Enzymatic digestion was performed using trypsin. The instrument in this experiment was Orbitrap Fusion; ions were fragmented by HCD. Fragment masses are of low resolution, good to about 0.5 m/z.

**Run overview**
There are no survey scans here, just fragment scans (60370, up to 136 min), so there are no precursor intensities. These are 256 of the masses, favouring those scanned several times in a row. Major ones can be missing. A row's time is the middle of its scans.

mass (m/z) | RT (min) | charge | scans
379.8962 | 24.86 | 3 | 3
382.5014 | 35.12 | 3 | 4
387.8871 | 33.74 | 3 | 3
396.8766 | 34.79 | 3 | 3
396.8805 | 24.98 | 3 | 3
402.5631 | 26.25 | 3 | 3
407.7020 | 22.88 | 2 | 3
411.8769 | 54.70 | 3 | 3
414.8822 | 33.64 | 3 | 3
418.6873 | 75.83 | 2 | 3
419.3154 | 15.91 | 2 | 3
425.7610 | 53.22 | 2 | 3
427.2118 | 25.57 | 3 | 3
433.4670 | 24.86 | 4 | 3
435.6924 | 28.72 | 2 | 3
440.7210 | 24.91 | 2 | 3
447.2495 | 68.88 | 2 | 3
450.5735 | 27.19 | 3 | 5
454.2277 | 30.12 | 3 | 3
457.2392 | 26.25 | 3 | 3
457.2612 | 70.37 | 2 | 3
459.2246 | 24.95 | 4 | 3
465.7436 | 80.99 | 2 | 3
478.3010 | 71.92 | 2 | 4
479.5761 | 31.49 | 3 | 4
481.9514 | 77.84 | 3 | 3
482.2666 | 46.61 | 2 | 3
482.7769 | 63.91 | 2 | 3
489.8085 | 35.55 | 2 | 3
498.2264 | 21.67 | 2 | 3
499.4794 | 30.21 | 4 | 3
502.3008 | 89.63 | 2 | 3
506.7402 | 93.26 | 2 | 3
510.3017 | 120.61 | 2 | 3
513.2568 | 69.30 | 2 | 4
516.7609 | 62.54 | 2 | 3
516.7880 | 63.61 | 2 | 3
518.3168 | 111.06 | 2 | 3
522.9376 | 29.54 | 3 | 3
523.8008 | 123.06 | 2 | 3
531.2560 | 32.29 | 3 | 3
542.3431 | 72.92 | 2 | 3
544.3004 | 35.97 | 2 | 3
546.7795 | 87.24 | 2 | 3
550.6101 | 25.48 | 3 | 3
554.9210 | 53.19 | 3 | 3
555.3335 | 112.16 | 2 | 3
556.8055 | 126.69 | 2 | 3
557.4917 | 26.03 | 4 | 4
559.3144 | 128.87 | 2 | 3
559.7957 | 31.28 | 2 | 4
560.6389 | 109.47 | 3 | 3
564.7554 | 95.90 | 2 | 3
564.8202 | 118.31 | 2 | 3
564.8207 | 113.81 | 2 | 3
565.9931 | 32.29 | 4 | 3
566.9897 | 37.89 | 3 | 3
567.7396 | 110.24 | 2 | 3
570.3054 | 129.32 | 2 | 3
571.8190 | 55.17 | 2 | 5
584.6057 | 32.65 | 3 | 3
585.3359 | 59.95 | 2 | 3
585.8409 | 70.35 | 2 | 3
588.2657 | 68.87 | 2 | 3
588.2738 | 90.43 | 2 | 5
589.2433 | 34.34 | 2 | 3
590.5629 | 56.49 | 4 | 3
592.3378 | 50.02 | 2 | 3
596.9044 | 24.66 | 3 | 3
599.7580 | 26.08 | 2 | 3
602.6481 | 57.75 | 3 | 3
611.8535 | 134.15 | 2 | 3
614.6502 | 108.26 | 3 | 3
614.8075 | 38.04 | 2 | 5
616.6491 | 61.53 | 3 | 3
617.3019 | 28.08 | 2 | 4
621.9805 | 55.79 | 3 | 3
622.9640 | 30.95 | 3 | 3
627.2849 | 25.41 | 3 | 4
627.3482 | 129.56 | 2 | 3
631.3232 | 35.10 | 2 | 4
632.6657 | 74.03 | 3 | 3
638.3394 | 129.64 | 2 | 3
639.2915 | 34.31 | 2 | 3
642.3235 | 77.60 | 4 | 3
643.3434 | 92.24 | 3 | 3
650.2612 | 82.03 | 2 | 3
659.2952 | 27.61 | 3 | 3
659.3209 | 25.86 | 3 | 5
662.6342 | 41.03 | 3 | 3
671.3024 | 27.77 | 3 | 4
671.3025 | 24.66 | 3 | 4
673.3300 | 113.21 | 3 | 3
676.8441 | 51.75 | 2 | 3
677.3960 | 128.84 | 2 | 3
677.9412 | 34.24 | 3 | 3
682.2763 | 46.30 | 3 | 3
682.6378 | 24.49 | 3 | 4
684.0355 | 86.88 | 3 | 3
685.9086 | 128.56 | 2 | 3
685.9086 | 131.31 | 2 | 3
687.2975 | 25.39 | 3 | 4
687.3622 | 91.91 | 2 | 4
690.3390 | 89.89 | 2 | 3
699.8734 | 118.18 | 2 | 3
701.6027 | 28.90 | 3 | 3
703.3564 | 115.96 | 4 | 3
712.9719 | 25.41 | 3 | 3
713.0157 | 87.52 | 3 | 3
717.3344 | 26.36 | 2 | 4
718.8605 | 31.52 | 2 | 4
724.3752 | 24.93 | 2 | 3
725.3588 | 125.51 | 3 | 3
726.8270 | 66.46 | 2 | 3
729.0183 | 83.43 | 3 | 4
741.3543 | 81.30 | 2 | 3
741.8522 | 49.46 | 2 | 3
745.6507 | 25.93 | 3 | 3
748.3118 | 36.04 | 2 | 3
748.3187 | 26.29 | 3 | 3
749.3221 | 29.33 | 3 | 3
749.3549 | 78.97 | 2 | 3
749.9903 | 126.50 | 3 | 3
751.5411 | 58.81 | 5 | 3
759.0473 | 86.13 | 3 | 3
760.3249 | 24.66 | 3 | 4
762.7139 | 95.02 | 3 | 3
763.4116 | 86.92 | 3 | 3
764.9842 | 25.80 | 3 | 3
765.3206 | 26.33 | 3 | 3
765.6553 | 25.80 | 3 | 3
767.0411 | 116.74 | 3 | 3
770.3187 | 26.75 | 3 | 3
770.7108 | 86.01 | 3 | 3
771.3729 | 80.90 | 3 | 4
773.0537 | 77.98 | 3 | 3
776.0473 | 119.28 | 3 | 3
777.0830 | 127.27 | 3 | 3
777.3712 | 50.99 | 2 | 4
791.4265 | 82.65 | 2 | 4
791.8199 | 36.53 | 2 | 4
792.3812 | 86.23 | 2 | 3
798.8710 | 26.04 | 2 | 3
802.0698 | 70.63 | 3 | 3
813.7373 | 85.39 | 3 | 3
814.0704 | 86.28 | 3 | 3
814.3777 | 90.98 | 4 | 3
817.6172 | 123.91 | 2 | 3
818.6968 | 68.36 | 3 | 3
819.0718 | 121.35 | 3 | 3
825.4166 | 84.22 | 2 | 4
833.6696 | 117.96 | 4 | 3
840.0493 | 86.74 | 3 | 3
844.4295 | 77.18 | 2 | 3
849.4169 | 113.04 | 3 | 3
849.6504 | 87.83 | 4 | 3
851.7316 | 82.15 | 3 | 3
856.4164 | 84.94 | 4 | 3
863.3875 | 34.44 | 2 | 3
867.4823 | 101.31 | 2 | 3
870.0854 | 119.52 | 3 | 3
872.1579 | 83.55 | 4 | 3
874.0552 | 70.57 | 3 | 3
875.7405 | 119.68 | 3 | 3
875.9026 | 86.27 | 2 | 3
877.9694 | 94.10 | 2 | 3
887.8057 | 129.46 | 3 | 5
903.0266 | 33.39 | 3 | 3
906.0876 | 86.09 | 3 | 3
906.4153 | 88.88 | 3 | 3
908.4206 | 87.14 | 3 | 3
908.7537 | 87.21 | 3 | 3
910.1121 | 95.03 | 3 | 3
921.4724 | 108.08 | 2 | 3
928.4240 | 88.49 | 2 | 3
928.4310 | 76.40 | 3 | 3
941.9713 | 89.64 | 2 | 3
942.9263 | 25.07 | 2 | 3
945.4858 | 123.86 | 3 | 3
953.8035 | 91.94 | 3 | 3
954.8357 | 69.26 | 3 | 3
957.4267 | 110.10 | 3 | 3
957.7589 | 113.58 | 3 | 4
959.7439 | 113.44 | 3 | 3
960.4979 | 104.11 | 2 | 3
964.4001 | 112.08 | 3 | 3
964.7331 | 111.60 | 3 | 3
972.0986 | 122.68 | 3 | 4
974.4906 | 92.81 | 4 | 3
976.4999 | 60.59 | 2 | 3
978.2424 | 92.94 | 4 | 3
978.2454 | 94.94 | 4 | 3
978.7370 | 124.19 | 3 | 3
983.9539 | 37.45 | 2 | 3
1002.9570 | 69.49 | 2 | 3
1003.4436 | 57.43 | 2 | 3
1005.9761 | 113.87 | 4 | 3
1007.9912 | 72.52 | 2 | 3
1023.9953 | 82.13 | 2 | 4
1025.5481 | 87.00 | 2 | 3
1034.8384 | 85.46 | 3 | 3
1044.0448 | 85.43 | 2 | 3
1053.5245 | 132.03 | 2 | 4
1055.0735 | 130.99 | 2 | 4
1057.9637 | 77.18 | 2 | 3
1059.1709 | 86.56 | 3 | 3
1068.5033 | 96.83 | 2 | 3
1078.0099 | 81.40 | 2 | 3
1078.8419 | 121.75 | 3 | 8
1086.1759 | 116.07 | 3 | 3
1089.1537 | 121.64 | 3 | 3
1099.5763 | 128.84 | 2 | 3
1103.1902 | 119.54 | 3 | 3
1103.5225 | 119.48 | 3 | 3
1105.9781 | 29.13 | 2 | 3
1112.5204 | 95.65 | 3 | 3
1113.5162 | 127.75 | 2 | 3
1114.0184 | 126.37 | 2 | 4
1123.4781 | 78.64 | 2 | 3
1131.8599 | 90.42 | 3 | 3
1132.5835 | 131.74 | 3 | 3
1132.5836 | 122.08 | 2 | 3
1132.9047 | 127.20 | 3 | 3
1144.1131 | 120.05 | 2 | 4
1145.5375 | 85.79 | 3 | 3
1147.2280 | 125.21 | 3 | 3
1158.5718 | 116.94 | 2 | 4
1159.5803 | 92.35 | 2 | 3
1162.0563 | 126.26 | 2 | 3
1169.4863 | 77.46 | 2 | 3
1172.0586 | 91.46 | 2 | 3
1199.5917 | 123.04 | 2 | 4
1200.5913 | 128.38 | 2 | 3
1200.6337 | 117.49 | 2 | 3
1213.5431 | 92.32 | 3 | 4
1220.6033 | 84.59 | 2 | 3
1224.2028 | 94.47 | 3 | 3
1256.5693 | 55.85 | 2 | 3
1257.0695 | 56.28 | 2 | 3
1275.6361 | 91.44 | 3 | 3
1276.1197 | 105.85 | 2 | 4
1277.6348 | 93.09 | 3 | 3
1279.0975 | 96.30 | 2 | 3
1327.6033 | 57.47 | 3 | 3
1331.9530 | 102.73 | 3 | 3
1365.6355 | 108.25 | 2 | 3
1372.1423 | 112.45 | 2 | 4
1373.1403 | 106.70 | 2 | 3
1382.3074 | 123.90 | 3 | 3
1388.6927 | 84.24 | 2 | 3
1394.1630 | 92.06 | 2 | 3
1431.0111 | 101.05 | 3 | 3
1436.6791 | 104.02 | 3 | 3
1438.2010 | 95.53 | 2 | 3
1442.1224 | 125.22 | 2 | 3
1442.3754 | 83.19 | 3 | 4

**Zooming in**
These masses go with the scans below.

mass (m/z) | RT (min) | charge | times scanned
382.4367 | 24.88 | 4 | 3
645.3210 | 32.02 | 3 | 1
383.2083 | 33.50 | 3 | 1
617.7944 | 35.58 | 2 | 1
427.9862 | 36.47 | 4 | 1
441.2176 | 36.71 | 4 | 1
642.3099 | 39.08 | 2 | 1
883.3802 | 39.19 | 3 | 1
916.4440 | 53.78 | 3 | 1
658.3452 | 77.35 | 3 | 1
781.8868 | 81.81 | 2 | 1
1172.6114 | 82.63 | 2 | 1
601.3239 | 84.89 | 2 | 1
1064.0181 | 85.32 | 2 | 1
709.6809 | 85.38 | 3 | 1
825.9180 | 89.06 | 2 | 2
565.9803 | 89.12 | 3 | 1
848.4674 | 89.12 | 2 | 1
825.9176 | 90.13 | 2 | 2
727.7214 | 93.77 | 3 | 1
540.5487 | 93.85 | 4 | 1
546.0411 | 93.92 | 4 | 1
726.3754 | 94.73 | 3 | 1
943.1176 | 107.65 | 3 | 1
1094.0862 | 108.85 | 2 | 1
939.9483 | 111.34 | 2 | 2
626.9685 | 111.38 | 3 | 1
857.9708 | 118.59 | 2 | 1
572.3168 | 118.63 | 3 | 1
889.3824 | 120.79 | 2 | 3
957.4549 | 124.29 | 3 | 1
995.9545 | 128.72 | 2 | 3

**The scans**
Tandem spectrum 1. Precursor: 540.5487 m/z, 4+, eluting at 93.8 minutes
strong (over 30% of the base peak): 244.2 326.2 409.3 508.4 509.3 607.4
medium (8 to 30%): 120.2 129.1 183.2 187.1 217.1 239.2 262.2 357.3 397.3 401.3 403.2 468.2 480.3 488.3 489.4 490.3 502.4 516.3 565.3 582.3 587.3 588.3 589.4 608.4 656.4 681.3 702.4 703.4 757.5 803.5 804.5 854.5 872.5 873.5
Proposed sequence: HTGLVVPLDAANVDTDAIIPK
Match confidence: 0.99
Other candidates: none
Assigned peaks:
ion	m/z
b2²⁺	120.2
y1-H2O	129.1
b2	239.2
y2	244.2
y3	357.3
b4	409.3
a5	480.3
b10²⁺	502.4
b5	508.4
b5 13C	509.3
b6-H2O	589.4
b6	607.4
b6 13C	608.4
y6	656.4
y7	757.5
y8-H2O	854.5
y8	872.5

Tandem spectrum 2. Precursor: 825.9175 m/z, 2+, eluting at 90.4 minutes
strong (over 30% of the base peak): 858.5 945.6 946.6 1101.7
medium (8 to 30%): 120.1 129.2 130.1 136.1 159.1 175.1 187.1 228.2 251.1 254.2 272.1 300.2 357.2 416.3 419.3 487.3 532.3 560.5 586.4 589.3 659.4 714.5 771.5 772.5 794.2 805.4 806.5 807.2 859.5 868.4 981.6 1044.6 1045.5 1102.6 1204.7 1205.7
Proposed sequence: EGIFCGVSSGGAVAGALR
Match confidence: 0.90
Other candidates: none
Assigned peaks:
ion	m/z
imm(F)	120.1
a2	159.1
y1	175.1
b2	187.1
a3	272.1
b3	300.2
y4	416.3
a4	419.3
y5	487.3
b5-H2O	532.3
y6	586.4
b6-H2O	589.3
y8	714.5
y9	771.5
y9 13C	772.5
y10	858.5
y10 13C	859.5
y11	945.6
y11 13C	946.6
y12	1044.6
y12 13C	1045.5
y13	1101.7
y13 13C	1102.6
y14	1204.7
y14 13C	1205.7

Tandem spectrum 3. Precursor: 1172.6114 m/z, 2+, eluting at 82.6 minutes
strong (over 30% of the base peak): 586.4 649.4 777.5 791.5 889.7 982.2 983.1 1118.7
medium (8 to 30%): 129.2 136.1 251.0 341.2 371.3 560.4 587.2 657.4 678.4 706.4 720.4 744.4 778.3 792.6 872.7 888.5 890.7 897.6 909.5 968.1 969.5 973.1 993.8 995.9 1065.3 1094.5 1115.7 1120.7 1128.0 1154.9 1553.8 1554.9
Proposed sequence: LKEYN[+0.9840]AAPPLQGFGISAPDQVK
Match confidence: 0.90
Other candidates: none
Assigned peaks:
ion	m/z
y1-H2O	129.2
imm(Y)	136.1
b3	371.3
y5	586.4
b5	649.4
y6	657.4
b6	720.4
y7	744.4
y15²⁺	777.5
b7	791.5
b7 13C	792.6
b8	888.5
y11	1118.7
y15	1553.8

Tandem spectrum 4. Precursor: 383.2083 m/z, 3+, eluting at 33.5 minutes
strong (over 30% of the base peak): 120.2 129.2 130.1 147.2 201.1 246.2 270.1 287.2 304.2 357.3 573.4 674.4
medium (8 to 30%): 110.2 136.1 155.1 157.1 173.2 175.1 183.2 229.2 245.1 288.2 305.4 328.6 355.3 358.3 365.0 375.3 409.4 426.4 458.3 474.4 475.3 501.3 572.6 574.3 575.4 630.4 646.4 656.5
Proposed sequence: FRPGDTVEVK
Match confidence: 0.99
Other candidates: none
Assigned peaks:
ion	m/z
imm(F)	120.2
y1-H2O	129.2
y1	147.2
b3²⁺	201.1
y2-NH3	229.2
y2	246.2
b5²⁺	287.2
b2	304.2
y3	375.3
b4	458.3
y4	474.4
b5	573.4
b5 13C	574.3
b6	674.4

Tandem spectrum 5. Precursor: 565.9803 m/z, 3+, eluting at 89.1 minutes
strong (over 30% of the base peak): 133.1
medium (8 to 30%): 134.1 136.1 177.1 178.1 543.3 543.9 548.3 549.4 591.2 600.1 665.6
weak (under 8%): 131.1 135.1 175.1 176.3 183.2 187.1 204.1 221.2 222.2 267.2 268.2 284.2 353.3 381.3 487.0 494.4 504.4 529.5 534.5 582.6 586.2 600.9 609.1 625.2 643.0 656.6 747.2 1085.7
Proposed sequence: QKHPTIPIGLLMYAN
Match confidence: 0.99
Other candidates: none
Assigned peaks:
ion	m/z
y1	133.1
imm(Y)	136.1
y2-NH3	187.1
y2	204.1
b6²⁺	353.3
b9²⁺	487.0
b10-H2O²⁺	534.5
b10²⁺	543.3
b11²⁺	600.1
b12²⁺	665.6
b13²⁺	747.2
b10	1085.7

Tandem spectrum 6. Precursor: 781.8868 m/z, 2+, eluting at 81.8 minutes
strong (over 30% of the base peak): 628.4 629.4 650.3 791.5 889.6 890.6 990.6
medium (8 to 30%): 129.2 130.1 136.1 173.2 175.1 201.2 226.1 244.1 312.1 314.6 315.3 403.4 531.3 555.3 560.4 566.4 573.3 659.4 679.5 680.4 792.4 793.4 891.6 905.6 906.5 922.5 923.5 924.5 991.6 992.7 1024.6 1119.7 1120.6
Proposed sequence: EAENETPLLYIDR
Match confidence: 0.99
Other candidates: none
Assigned peaks:
ion	m/z
imm(Y)	136.1
a2	173.2
y1	175.1
b2	201.2
b3-H2O	312.1
y3	403.4
b5-H2O	555.3
y9²⁺	560.4
y4	566.4
b5	573.3
y5	679.5
y7	889.6
y7 13C	890.6
y8	990.6
y8 13C	991.6
y9	1119.7

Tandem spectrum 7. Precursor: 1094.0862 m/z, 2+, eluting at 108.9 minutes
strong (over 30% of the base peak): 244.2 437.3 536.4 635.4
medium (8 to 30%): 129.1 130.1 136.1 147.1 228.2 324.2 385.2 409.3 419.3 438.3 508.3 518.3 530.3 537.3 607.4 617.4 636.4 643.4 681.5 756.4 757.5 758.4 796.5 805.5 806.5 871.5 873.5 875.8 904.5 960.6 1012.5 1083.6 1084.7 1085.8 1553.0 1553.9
Proposed sequence: [+27.9949]-HTGLVVPLDAANVDTDAIIPK
Match confidence: 0.40
Other candidates: none
Assigned peaks:
ion	m/z
y1-H2O	129.1
y1	147.1
y2	244.2
b3	324.2
a4	409.3
b4-H2O	419.3
b4	437.3
b4 13C	438.3
a5	508.3
b5-H2O	518.3
b5	536.4
b5 13C	537.3
a6	607.4
b6-H2O	617.4
b6	635.4
b6 13C	636.4
y7	757.5
b9	960.6
y15	1553.0
y15 13C	1553.9

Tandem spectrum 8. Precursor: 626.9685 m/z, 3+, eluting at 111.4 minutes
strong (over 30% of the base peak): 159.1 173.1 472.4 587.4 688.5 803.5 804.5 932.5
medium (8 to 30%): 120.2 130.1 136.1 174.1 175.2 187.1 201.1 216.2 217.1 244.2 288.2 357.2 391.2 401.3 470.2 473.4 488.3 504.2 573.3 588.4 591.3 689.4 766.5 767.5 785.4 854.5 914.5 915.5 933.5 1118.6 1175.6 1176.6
Proposed sequence: SITDACIGWEDTDALLR
Match confidence: 0.90
Other candidates: none
Assigned peaks:
ion	m/z
imm(W)	159.1
a2	173.1
y1	175.2
b2	201.1
y2	288.2
y3	401.3
b5-H2O	470.2
y4	472.4
y4 13C	473.4
b5	488.3
b6-H2O	573.3
y5	587.4
b6	591.3
y6	688.5
y6 13C	689.4
y7-H2O	785.4
y7	803.5
y7 13C	804.5
y8-H2O	914.5
y8-H2O 13C	915.5
y8	932.5
y8 13C	933.5
y9	1118.6
y10	1175.6
y10 13C	1176.6

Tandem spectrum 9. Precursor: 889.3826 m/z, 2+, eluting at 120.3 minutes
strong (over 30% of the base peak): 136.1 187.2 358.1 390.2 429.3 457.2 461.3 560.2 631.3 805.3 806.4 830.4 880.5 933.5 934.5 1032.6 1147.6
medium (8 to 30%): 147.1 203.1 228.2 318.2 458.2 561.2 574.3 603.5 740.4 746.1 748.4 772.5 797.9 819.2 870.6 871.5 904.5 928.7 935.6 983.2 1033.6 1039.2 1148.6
Proposed sequence: [-17.0265]-QMDVCADVCQQIAGGEK
Match confidence: 0.90
Other candidates: none
Assigned peaks:
ion	m/z
y1	147.1
b3	358.1
y4	390.2
a4	429.3
b4	457.2
b4 13C	458.2
y5	461.3
b5	560.2
b5 13C	561.2
y6 or y11²⁺	574.3
b6	631.3
y8	830.4
prec-H2O²⁺	880.5
y9	933.5
y10	1032.6
y10 13C	1033.6
y11	1147.6
y11 13C	1148.6

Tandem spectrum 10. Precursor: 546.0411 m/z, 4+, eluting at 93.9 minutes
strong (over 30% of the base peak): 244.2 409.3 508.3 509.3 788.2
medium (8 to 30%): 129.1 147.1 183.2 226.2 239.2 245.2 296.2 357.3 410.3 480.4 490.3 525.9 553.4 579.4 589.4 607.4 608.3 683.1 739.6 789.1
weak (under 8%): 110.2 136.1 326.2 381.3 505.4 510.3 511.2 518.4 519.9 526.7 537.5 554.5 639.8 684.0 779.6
Against scan 1, the neutral mass is about 21.97 Da heavier. Recurring here: scan 1's b2, b4, b5, b6, y2 and y3.
Proposed sequence: HTGLVVPLDAANVDTDAIIPK and a sodium ion in place of a proton (+21.982 Da), position not fixed by the fragments
Match confidence: 0.90
Other candidates: none
Assigned peaks:
ion	m/z
y1-H2O	129.1
y1	147.1
y2-H2O	226.2
b2	239.2
y2	244.2
b3	296.2
y3	357.3
b4	409.3
b4 13C	410.3
a5	480.4
b5-H2O	490.3
b5	508.3
b5 13C	509.3
a6	579.4
b6-H2O	589.4
b6	607.4
b6 13C	608.3
y13²⁺	683.1
y14²⁺	739.6
y15²⁺	788.2

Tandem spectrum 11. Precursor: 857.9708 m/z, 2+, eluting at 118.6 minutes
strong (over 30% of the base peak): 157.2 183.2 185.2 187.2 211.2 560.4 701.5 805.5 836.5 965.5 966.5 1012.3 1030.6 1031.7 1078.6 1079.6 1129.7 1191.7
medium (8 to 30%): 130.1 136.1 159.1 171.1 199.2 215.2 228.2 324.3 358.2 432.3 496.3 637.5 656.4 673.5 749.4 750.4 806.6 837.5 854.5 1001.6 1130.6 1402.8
Proposed sequence: AIEPLLLEYLQAGER
Match confidence: 0.99
Other candidates: none
Assigned peaks:
ion	m/z
imm(Y)	136.1
a2 or y1-H2O	157.2
b2	185.2
y4	432.3
a5	496.3
y5	560.4
b6	637.5
y6-NH3	656.4
y6	673.5
y12²⁺	701.5
y7	836.5
y7 13C	837.5
y8	965.5
y8 13C	966.5
y9	1078.6
y9 13C	1079.6
y10	1191.7

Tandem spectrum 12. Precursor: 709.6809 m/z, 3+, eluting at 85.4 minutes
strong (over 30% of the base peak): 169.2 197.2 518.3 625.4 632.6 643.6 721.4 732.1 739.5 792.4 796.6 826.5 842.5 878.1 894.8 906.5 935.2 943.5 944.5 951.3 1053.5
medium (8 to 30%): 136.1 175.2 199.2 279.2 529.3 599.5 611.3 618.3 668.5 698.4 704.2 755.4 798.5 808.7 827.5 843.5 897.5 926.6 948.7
Proposed sequence: VPDGLDSAAASSITCAGVTTYK
Match confidence: 0.90
Other candidates: none
Assigned peaks:
ion	m/z
imm(Y)	136.1
a2	169.2
b2	197.2
y5	611.3
b14²⁺	643.6
y6	668.5
b16-H2O²⁺ or y7-H2O	721.4
y7	739.5
b8	755.4
a9	798.5
b18²⁺	808.7
b9	826.5
b9 13C	827.5
y8	842.5
y8 13C	843.5
b10	897.5
y9	943.5
y9 13C	944.5

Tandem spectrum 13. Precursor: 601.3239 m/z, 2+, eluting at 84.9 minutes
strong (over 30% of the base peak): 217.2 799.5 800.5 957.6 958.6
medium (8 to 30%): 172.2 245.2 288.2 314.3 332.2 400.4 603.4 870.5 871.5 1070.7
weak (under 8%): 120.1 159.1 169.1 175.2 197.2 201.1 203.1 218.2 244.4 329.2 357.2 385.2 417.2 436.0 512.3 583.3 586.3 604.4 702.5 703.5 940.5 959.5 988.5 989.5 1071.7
Proposed sequence: MLSAPVWEIR
Match confidence: 0.99
Other candidates: none
Assigned peaks:
ion	m/z
imm(W)	159.1
y1	175.2
a2	217.2
b2	245.2
y2	288.2
b3-H2O	314.3
b3	332.2
b4-H2O	385.2
y6²⁺ or y3-NH3	400.4
y3	417.2
y7²⁺	436.0
y4	603.4
y4 13C	604.4
y5	702.5
y5 13C	703.5
y6	799.5
y6 13C	800.5
y7	870.5
y7 13C	871.5
y8-NH3	940.5
y8	957.6
y8 13C	958.6
y9	1070.7
y9 13C	1071.7

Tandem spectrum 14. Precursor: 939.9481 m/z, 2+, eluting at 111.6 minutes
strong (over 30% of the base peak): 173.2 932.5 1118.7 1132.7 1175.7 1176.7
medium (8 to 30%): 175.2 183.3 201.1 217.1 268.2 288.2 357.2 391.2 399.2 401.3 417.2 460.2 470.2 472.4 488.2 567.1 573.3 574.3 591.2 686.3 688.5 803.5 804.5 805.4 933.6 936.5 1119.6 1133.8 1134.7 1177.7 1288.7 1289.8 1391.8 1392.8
Same neutral mass as scan 8, in a different charge state and at about the same time. Shared peaks include that scan's y2, y3, y4, y6, y7, y8, y9 and y10.
Proposed sequence: SITDACIGWEDTDALLR
Match confidence: 0.90
Other candidates: none
Assigned peaks:
ion	m/z
a2	173.2
y1	175.2
b2-H2O	183.3
b2	201.1
y2	288.2
b4-H2O	399.2
y3	401.3
b4	417.2
a5	460.2
b5-H2O	470.2
y4	472.4
b5	488.2
b6-H2O	573.3
b6-H2O 13C	574.3
b6	591.2
b7-H2O	686.3
y6	688.5
y7	803.5
y7 13C	804.5
y8	932.5
y8 13C	933.6
y9	1118.7
y9 13C	1119.6
y10	1175.7
y10 13C	1176.7
y11	1288.7
y11 13C	1289.8
y12	1391.8
y12 13C	1392.8

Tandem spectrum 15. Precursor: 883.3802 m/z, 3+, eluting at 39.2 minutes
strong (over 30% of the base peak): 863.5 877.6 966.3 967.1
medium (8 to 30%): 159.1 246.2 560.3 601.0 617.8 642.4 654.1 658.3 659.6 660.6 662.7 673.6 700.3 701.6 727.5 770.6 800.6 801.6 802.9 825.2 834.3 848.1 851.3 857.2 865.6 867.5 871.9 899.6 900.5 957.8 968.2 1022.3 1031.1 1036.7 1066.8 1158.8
Proposed sequence: WTDNAEPTEDSSDYHVTTSQ[+0.9840]HAR
Match confidence: 0.80
Other candidates: none
Assigned peaks:
ion	m/z
imm(W)	159.1
y2	246.2
a5	560.3
y10²⁺	601.0
y11²⁺ or b12-H2O²⁺	658.3
y6	700.3
y14²⁺	802.9
y15²⁺	867.5
prec-H2O³⁺	877.6
y8	900.5
y17²⁺	966.3
y18²⁺	1031.1
y19²⁺	1066.8

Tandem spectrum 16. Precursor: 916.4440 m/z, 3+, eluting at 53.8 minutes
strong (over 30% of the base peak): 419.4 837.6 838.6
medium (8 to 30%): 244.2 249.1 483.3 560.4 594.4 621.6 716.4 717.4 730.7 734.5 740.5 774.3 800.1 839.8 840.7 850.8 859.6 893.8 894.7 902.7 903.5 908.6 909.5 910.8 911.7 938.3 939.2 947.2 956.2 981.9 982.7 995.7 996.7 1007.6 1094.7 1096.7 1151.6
Proposed sequence: QHFSPHPWTSASNSSTSAPPTLGQPK
Match confidence: 0.90
Other candidates: none
Assigned peaks:
ion	m/z
y2	244.2
b2-NH3	249.1
y8²⁺	419.4
b4-NH3	483.3
b6-H2O	716.4
b6-NH3	717.4
b6	734.5
y7	740.5
y8	837.6
y8 13C	838.6
y9	908.6
y9 13C	909.5
prec-H2O³⁺	910.8
b17-H2O²⁺	911.7
b18-H2O²⁺	947.2
b18²⁺	956.2
y10 or b19-H2O²⁺	995.7
y20²⁺	1007.6
b21-H2O²⁺	1094.7
y11	1096.7

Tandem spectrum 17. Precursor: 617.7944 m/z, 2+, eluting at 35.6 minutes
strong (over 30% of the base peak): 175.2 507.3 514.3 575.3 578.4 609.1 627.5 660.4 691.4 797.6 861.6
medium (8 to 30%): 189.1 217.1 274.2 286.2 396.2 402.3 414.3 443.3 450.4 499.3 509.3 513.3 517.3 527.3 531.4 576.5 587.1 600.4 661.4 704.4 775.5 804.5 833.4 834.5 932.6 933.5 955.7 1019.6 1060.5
Proposed sequence: [+27.9949]-RFQDEEVQR
Match confidence: 0.75
Other candidates: none
Assigned peaks:
ion	m/z
y1	175.2
y2-NH3	286.2
y3	402.3
b3-NH3	443.3
y4-NH3	514.3
y4	531.4
b4	575.3
b4 13C	576.5
prec-H2O²⁺	609.1
y5	660.4
y5 13C	661.4
b5	704.4
y6	775.5
b6	833.4
b6 13C	834.5
b7	932.6
b7 13C	933.5
b8	1060.5

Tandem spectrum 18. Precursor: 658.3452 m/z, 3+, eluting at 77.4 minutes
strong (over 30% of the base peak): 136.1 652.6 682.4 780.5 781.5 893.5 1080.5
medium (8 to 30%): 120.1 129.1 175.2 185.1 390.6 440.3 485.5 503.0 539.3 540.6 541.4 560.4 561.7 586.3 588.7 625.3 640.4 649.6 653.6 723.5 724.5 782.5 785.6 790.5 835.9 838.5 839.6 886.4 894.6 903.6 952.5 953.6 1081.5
Proposed sequence: [+27.9949]-RPLDDGVGNQLGALVHQR
Match confidence: 0.85
Other candidates: none
Assigned peaks:
ion	m/z
y1	175.2
b1	185.1
y3	440.3
y4	539.3
b5	625.3
prec-H2O³⁺	652.6
b6	682.4
y6	723.5
y6 13C	724.5
y7	780.5
b16²⁺	835.9
b8	838.5
y8	893.5
y8 13C	894.6
b9	952.5
b10	1080.5
b10 13C	1081.5

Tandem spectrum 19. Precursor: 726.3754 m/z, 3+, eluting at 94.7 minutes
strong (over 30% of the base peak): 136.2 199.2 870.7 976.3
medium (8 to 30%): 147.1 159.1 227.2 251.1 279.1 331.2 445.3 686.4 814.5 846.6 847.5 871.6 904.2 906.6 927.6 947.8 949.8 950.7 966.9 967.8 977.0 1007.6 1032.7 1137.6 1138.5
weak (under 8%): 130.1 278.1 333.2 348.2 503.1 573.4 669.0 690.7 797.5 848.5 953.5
Proposed sequence: LIGSDDQSDIALLQIQNPSK + a sodium ion in place of a proton (+21.982 Da) (site open)
Match confidence: 0.90
Other candidates: none
Assigned peaks:
ion	m/z
y1-NH3	130.1
y1	147.1
a2	199.2
b2	227.2
y3	331.2
y4	445.3
y5	573.4
y6	686.4
y7-NH3	797.5
y7	814.5
y15²⁺	846.6
y16²⁺	904.2
y8	927.6
y17²⁺	947.8
b9	953.5
y18²⁺	976.3
y19²⁺	1032.7
b11	1137.6

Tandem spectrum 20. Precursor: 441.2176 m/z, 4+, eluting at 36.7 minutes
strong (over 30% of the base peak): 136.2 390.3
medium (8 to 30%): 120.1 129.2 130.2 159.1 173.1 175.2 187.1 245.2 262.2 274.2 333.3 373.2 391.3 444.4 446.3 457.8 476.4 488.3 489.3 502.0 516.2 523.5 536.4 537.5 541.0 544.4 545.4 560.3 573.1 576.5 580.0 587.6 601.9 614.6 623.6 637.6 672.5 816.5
Proposed sequence: TREEGKDWAEAVGASR
Match confidence: 0.99
Other candidates: none
Assigned peaks:
ion	m/z
imm(W)	159.1
y1	175.2
y2-NH3 or y5²⁺	245.2
y2	262.2
y3	333.3
y4-NH3	373.2
y4	390.3
y4 13C	391.3
a4	488.3
y5	489.3
b8²⁺	502.0
b4	516.2
y6	560.3
b10²⁺	601.9
b11²⁺	637.6
b7	816.5

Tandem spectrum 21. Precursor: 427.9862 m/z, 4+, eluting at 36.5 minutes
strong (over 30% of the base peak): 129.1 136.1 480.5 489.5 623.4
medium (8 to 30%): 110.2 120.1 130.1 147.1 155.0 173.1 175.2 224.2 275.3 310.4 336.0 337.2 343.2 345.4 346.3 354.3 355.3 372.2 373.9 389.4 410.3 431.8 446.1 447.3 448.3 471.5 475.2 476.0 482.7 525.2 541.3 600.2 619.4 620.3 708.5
Proposed sequence: [+27.9949]-IKSEHPGLSIGDTAKK
Match confidence: 0.80
Other candidates: IKS[+27.9949]EHPGLSIGDTAKK (0.10)
Assigned peaks under the best match:
ion	m/z
imm(H)	110.2
y1-H2O	129.1
y1	147.1
y4²⁺	224.2
y2	275.3
y6²⁺	310.4
y3	346.3
b7²⁺	389.4
y8²⁺	410.3
b9²⁺	489.5
y6	619.4
b5	623.4

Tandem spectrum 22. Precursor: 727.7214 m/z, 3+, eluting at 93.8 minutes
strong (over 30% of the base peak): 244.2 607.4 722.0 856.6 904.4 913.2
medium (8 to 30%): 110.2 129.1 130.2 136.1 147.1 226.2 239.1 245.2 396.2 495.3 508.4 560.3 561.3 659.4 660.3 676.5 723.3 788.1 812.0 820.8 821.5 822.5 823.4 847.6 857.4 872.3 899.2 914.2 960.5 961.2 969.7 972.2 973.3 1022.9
Proposed sequence: HTGLVVPLDAANVDTDAIIPK + a sodium ion in place of a proton (+21.982 Da) (site open)
Match confidence: 0.40
Other candidates: none
Assigned peaks:
ion	m/z
y1-H2O	129.1
y1	147.1
y2-H2O	226.2
b2	239.1
y2	244.2
b5	508.4
b6	607.4
prec-H2O³⁺	722.0
y15²⁺	788.1
b16-H2O²⁺	812.0
b16²⁺	820.8
b17-H2O²⁺	847.6
b17²⁺	856.6
b18²⁺	913.2
b19²⁺	969.7
y19²⁺	972.2
y20²⁺	1022.9

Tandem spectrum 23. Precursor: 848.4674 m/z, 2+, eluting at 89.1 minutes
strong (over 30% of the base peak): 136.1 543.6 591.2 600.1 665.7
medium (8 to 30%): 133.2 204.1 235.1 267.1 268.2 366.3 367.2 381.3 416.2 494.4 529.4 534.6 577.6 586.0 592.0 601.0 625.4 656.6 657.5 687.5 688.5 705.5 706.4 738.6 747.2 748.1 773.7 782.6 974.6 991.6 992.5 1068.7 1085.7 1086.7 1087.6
Same neutral mass as scan 5, in a different charge state and at about the same time. Recurring here: that scan's b10, b10²⁺, b11²⁺, b12²⁺, b13²⁺, y1 and y2.
Proposed sequence: QKHPTIPIGLLMYAN
Match confidence: 0.99
Other candidates: none
Assigned peaks:
ion	m/z
y1	133.2
imm(Y)	136.1
y2	204.1
a3	366.3
y3	367.2
b10²⁺	543.6
b11²⁺	600.1
b12²⁺	665.7
b6-H2O	687.5
b6-NH3	688.5
b6	705.5
b13²⁺	747.2
b14²⁺	782.6
y9-NH3	974.6
y9	991.6
b10-NH3	1068.7
b10	1085.7
b10 13C	1086.7
y10-NH3	1087.6

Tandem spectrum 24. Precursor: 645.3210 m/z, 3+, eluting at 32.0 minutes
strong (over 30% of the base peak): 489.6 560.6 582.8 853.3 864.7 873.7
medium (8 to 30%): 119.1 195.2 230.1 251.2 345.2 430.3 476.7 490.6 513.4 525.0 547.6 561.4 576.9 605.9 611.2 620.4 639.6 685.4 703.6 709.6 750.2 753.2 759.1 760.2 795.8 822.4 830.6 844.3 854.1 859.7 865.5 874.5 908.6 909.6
Proposed sequence: TQDATHGNSLSHRVPGSIG
Match confidence: 0.99
Other candidates: none
Assigned peaks:
ion	m/z
b2	230.1
b3	345.2
y5	430.3
b10²⁺	513.4
b17³⁺	582.8
prec-H2O³⁺	639.6
y7	685.4
b13²⁺	703.6
y14²⁺	709.6
b14²⁺	753.2
y15²⁺	760.2
y16²⁺	795.8
y8	822.4
y17²⁺	853.3
b17-H2O²⁺	864.7
b17²⁺	873.7
y9	909.6

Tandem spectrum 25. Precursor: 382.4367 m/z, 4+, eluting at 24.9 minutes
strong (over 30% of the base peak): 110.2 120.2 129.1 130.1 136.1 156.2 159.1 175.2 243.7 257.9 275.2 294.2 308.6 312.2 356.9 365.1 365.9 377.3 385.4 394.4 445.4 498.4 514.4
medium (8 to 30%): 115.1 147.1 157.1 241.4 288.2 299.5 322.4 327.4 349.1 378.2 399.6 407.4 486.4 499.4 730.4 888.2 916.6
Proposed sequence: RYGHESGEIWHR
Match confidence: 0.99
Other candidates: none
Assigned peaks:
ion	m/z
imm(H)	110.2
a1	129.1
imm(Y)	136.1
imm(W)	159.1
y1	175.2
b4²⁺	257.9
y2-H2O	294.2
y2	312.2
b5²⁺	322.4
a3	349.1
b6²⁺	365.9
b3	377.3
b7²⁺	394.4
y6²⁺	399.6
a4	486.4
y3	498.4
y3 13C	499.4
b4	514.4
b6	730.4
b8	916.6

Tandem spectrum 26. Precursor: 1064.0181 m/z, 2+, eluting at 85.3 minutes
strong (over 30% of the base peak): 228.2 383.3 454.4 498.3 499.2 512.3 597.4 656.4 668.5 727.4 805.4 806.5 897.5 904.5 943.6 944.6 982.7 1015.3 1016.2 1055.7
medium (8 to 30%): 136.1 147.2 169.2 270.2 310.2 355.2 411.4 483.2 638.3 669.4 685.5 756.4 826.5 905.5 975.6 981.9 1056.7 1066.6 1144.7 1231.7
The same neutral mass as scan 12, at another charge and at about the same time. The peaks in common include scan 12's b9, b10, y6 and y9.
Proposed sequence: VPDGLDSAAASSITCAGVTTYK
Match confidence: 0.90
Other candidates: none
Assigned peaks:
ion	m/z
imm(Y)	136.1
y1	147.2
a2	169.2
y2	310.2
y3	411.4
a5	454.4
y4	512.3
b6	597.4
y6	668.5
a8	727.4
b9	826.5
b10	897.5
y9	943.6
y10	1056.7

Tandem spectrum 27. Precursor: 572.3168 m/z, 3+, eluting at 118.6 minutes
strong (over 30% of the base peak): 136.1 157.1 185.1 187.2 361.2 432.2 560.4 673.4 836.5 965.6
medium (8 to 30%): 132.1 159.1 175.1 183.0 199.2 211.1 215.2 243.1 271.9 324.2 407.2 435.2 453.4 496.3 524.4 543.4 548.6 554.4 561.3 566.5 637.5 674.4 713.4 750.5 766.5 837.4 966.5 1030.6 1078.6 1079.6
The same neutral mass as scan 11, at another charge and at about the same time. Recurring here: that scan's b2, b6, y4, y5, y6, y7, y8 and y9.
Proposed sequence: AIEPLLLEYLQAGER
Match confidence: 0.99
Other candidates: none
Assigned peaks:
ion	m/z
imm(Y)	136.1
y1-H2O or a2	157.1
y1	175.1
b2	185.1
y3	361.2
y4	432.2
a5	496.3
b5	524.4
y5-NH3	543.4
y5	560.4
y5 13C	561.3
prec-H2O³⁺	566.5
b6	637.5
y6	673.4
y6 13C	674.4
b7	750.5
y7	836.5
y7 13C	837.4
y8	965.6
y8 13C	966.5
y9	1078.6
y9 13C	1079.6

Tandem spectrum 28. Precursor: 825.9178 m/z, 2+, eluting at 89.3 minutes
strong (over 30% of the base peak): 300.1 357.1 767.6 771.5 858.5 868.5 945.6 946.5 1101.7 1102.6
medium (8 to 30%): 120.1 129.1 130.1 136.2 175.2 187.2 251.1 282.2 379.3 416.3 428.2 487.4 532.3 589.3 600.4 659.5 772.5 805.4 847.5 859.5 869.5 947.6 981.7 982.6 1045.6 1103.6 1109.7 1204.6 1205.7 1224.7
Same precursor as scan 2. Recurring here: that scan's y1, y4, y5, y9, y10, y11, y13 and y14.
Proposed sequence: EGIFCGVSSGGAVAGALR
Match confidence: 0.90
Other candidates: none
Assigned peaks:
ion	m/z
imm(F)	120.1
y1	175.2
b2	187.2
b3-H2O	282.2
b3	300.1
y4	416.3
y5	487.4
b5-H2O	532.3
b6-H2O	589.3
y9	771.5
y10	858.5
y10 13C	859.5
y11	945.6
y11 13C	946.5
y13	1101.7
y13 13C	1102.6
y14	1204.6

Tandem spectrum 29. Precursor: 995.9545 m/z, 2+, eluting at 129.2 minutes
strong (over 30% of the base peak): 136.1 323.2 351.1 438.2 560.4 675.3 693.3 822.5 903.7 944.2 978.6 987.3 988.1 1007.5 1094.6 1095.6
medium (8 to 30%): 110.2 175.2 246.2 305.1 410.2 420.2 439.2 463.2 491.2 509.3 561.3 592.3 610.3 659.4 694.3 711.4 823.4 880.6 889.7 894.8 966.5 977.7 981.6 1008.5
Proposed sequence: unknown

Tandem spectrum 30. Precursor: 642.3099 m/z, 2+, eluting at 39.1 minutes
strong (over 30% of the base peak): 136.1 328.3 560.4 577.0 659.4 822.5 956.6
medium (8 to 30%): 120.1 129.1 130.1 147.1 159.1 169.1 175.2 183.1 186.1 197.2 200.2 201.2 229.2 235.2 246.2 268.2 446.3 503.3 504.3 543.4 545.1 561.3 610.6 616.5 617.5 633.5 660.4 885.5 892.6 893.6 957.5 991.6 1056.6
Proposed sequence: MPVAGM[+15.9949]AAYAASK
Match confidence: 0.99
Other candidates: none
Assigned peaks:
ion	m/z
y1-H2O	129.1
imm(Y)	136.1
y1	147.1
b2	229.2
b3	328.3
y12²⁺	577.0
y6	610.6
prec-H2O²⁺	633.5
y9	885.5
y10	956.6
y10 13C	957.5

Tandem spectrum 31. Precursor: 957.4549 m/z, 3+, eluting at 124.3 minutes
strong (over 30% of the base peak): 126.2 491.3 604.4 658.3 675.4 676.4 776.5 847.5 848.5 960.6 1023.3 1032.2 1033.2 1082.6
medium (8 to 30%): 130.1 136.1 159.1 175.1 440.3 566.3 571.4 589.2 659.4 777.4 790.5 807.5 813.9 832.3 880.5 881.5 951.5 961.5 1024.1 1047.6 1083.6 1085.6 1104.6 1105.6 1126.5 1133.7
Proposed sequence: EMASGLSM[+15.9949]PVGFK[+27.9949]NGTDGSLATAINAMR
Match confidence: 0.30
Other candidates: none
Assigned peaks:
ion	m/z
y1	175.1
y4	491.3
b6-H2O	571.4
b6	589.2
y5	604.4
b7-H2O	658.3
y6	675.4
y7	776.5
y7 13C	777.4
y8	847.5
y8 13C	848.5
prec-H2O³⁺	951.5
y9	960.6
y9 13C	961.5
y10	1047.6
y11	1104.6
y11 13C	1105.6

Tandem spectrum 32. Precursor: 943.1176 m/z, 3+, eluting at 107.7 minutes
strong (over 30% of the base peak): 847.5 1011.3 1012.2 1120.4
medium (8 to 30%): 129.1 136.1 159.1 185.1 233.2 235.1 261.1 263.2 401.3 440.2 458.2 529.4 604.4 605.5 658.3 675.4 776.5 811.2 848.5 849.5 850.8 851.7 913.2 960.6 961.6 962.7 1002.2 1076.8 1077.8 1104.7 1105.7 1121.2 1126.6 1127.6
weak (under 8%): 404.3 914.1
Proposed sequence: EMASGLSMPVGFKN[+0.9840]GTDGSLATAINAMR
Match confidence: 0.80
Other candidates: none
Assigned peaks:
ion	m/z
a2	233.2
b2	261.1
b4-H2O	401.3
b8²⁺	404.3
b5-H2O	458.2
y5	604.4
b7-H2O or y6-NH3	658.3
y6	675.4
y7	776.5
y16²⁺	811.2
y8	847.5
y8 13C	848.5
y18²⁺	913.2
y9	960.6
y20-H2O²⁺	1002.2
y20²⁺	1011.3
y21²⁺	1076.8
y11	1104.7
y11 13C	1105.7
y22²⁺	1120.4

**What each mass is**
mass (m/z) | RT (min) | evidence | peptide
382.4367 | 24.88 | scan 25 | RYGHESGEIWHR
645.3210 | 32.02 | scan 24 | TQDATHGNSLSHRVPGSIG
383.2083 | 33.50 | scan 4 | FRPGDTVEVK
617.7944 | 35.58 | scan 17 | [+27.9949]-RFQDEEVQR (uncertain)
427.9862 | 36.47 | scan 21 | [+27.9949]-IKSEHPGLSIGDTAKK (site uncertain)
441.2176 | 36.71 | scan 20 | TREEGKDWAEAVGASR
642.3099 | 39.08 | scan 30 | MPVAGM[+15.9949]AAYAASK
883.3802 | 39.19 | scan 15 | WTDNAEPTEDSSDYHVTTSQ[+0.9840]HAR (uncertain)
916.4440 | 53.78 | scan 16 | QHFSPHPWTSASNSSTSAPPTLGQPK
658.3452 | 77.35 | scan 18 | [+27.9949]-RPLDDGVGNQLGALVHQR
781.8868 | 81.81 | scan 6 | EAENETPLLYIDR
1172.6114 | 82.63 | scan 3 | LKEYN[+0.9840]AAPPLQGFGISAPDQVK
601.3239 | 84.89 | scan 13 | MLSAPVWEIR
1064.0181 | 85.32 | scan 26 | VPDGLDSAAASSITCAGVTTYK
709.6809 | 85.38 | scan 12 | VPDGLDSAAASSITCAGVTTYK
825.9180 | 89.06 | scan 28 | EGIFCGVSSGGAVAGALR
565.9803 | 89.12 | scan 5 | QKHPTIPIGLLMYAN
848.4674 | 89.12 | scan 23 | QKHPTIPIGLLMYAN
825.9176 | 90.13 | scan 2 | EGIFCGVSSGGAVAGALR
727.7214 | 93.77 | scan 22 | HTGLVVPLDAANVDTDAIIPK, carrying a sodium ion in place of a proton (+21.982 Da) at an undetermined site (only a guess)
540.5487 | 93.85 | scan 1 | HTGLVVPLDAANVDTDAIIPK
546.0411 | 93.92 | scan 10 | HTGLVVPLDAANVDTDAIIPK + a sodium ion in place of a proton (+21.982 Da) (site open)
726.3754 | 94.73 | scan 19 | LIGSDDQSDIALLQIQNPSK, carrying a sodium ion in place of a proton (+21.982 Da) at an undetermined site
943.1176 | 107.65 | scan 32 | EMASGLSMPVGFKN[+0.9840]GTDGSLATAINAMR (uncertain)
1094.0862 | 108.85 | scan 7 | [+27.9949]-HTGLVVPLDAANVDTDAIIPK (only a guess)
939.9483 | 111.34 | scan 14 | SITDACIGWEDTDALLR
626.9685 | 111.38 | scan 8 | SITDACIGWEDTDALLR
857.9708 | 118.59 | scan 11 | AIEPLLLEYLQAGER
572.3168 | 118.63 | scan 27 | AIEPLLLEYLQAGER
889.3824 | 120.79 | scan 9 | [-17.0265]-QMDVCADVCQQIAGGEK
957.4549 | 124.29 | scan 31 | EMASGLSM[+15.9949]PVGFK[+27.9949]NGTDGSLATAINAMR (only a guess)
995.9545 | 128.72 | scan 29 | unlabelled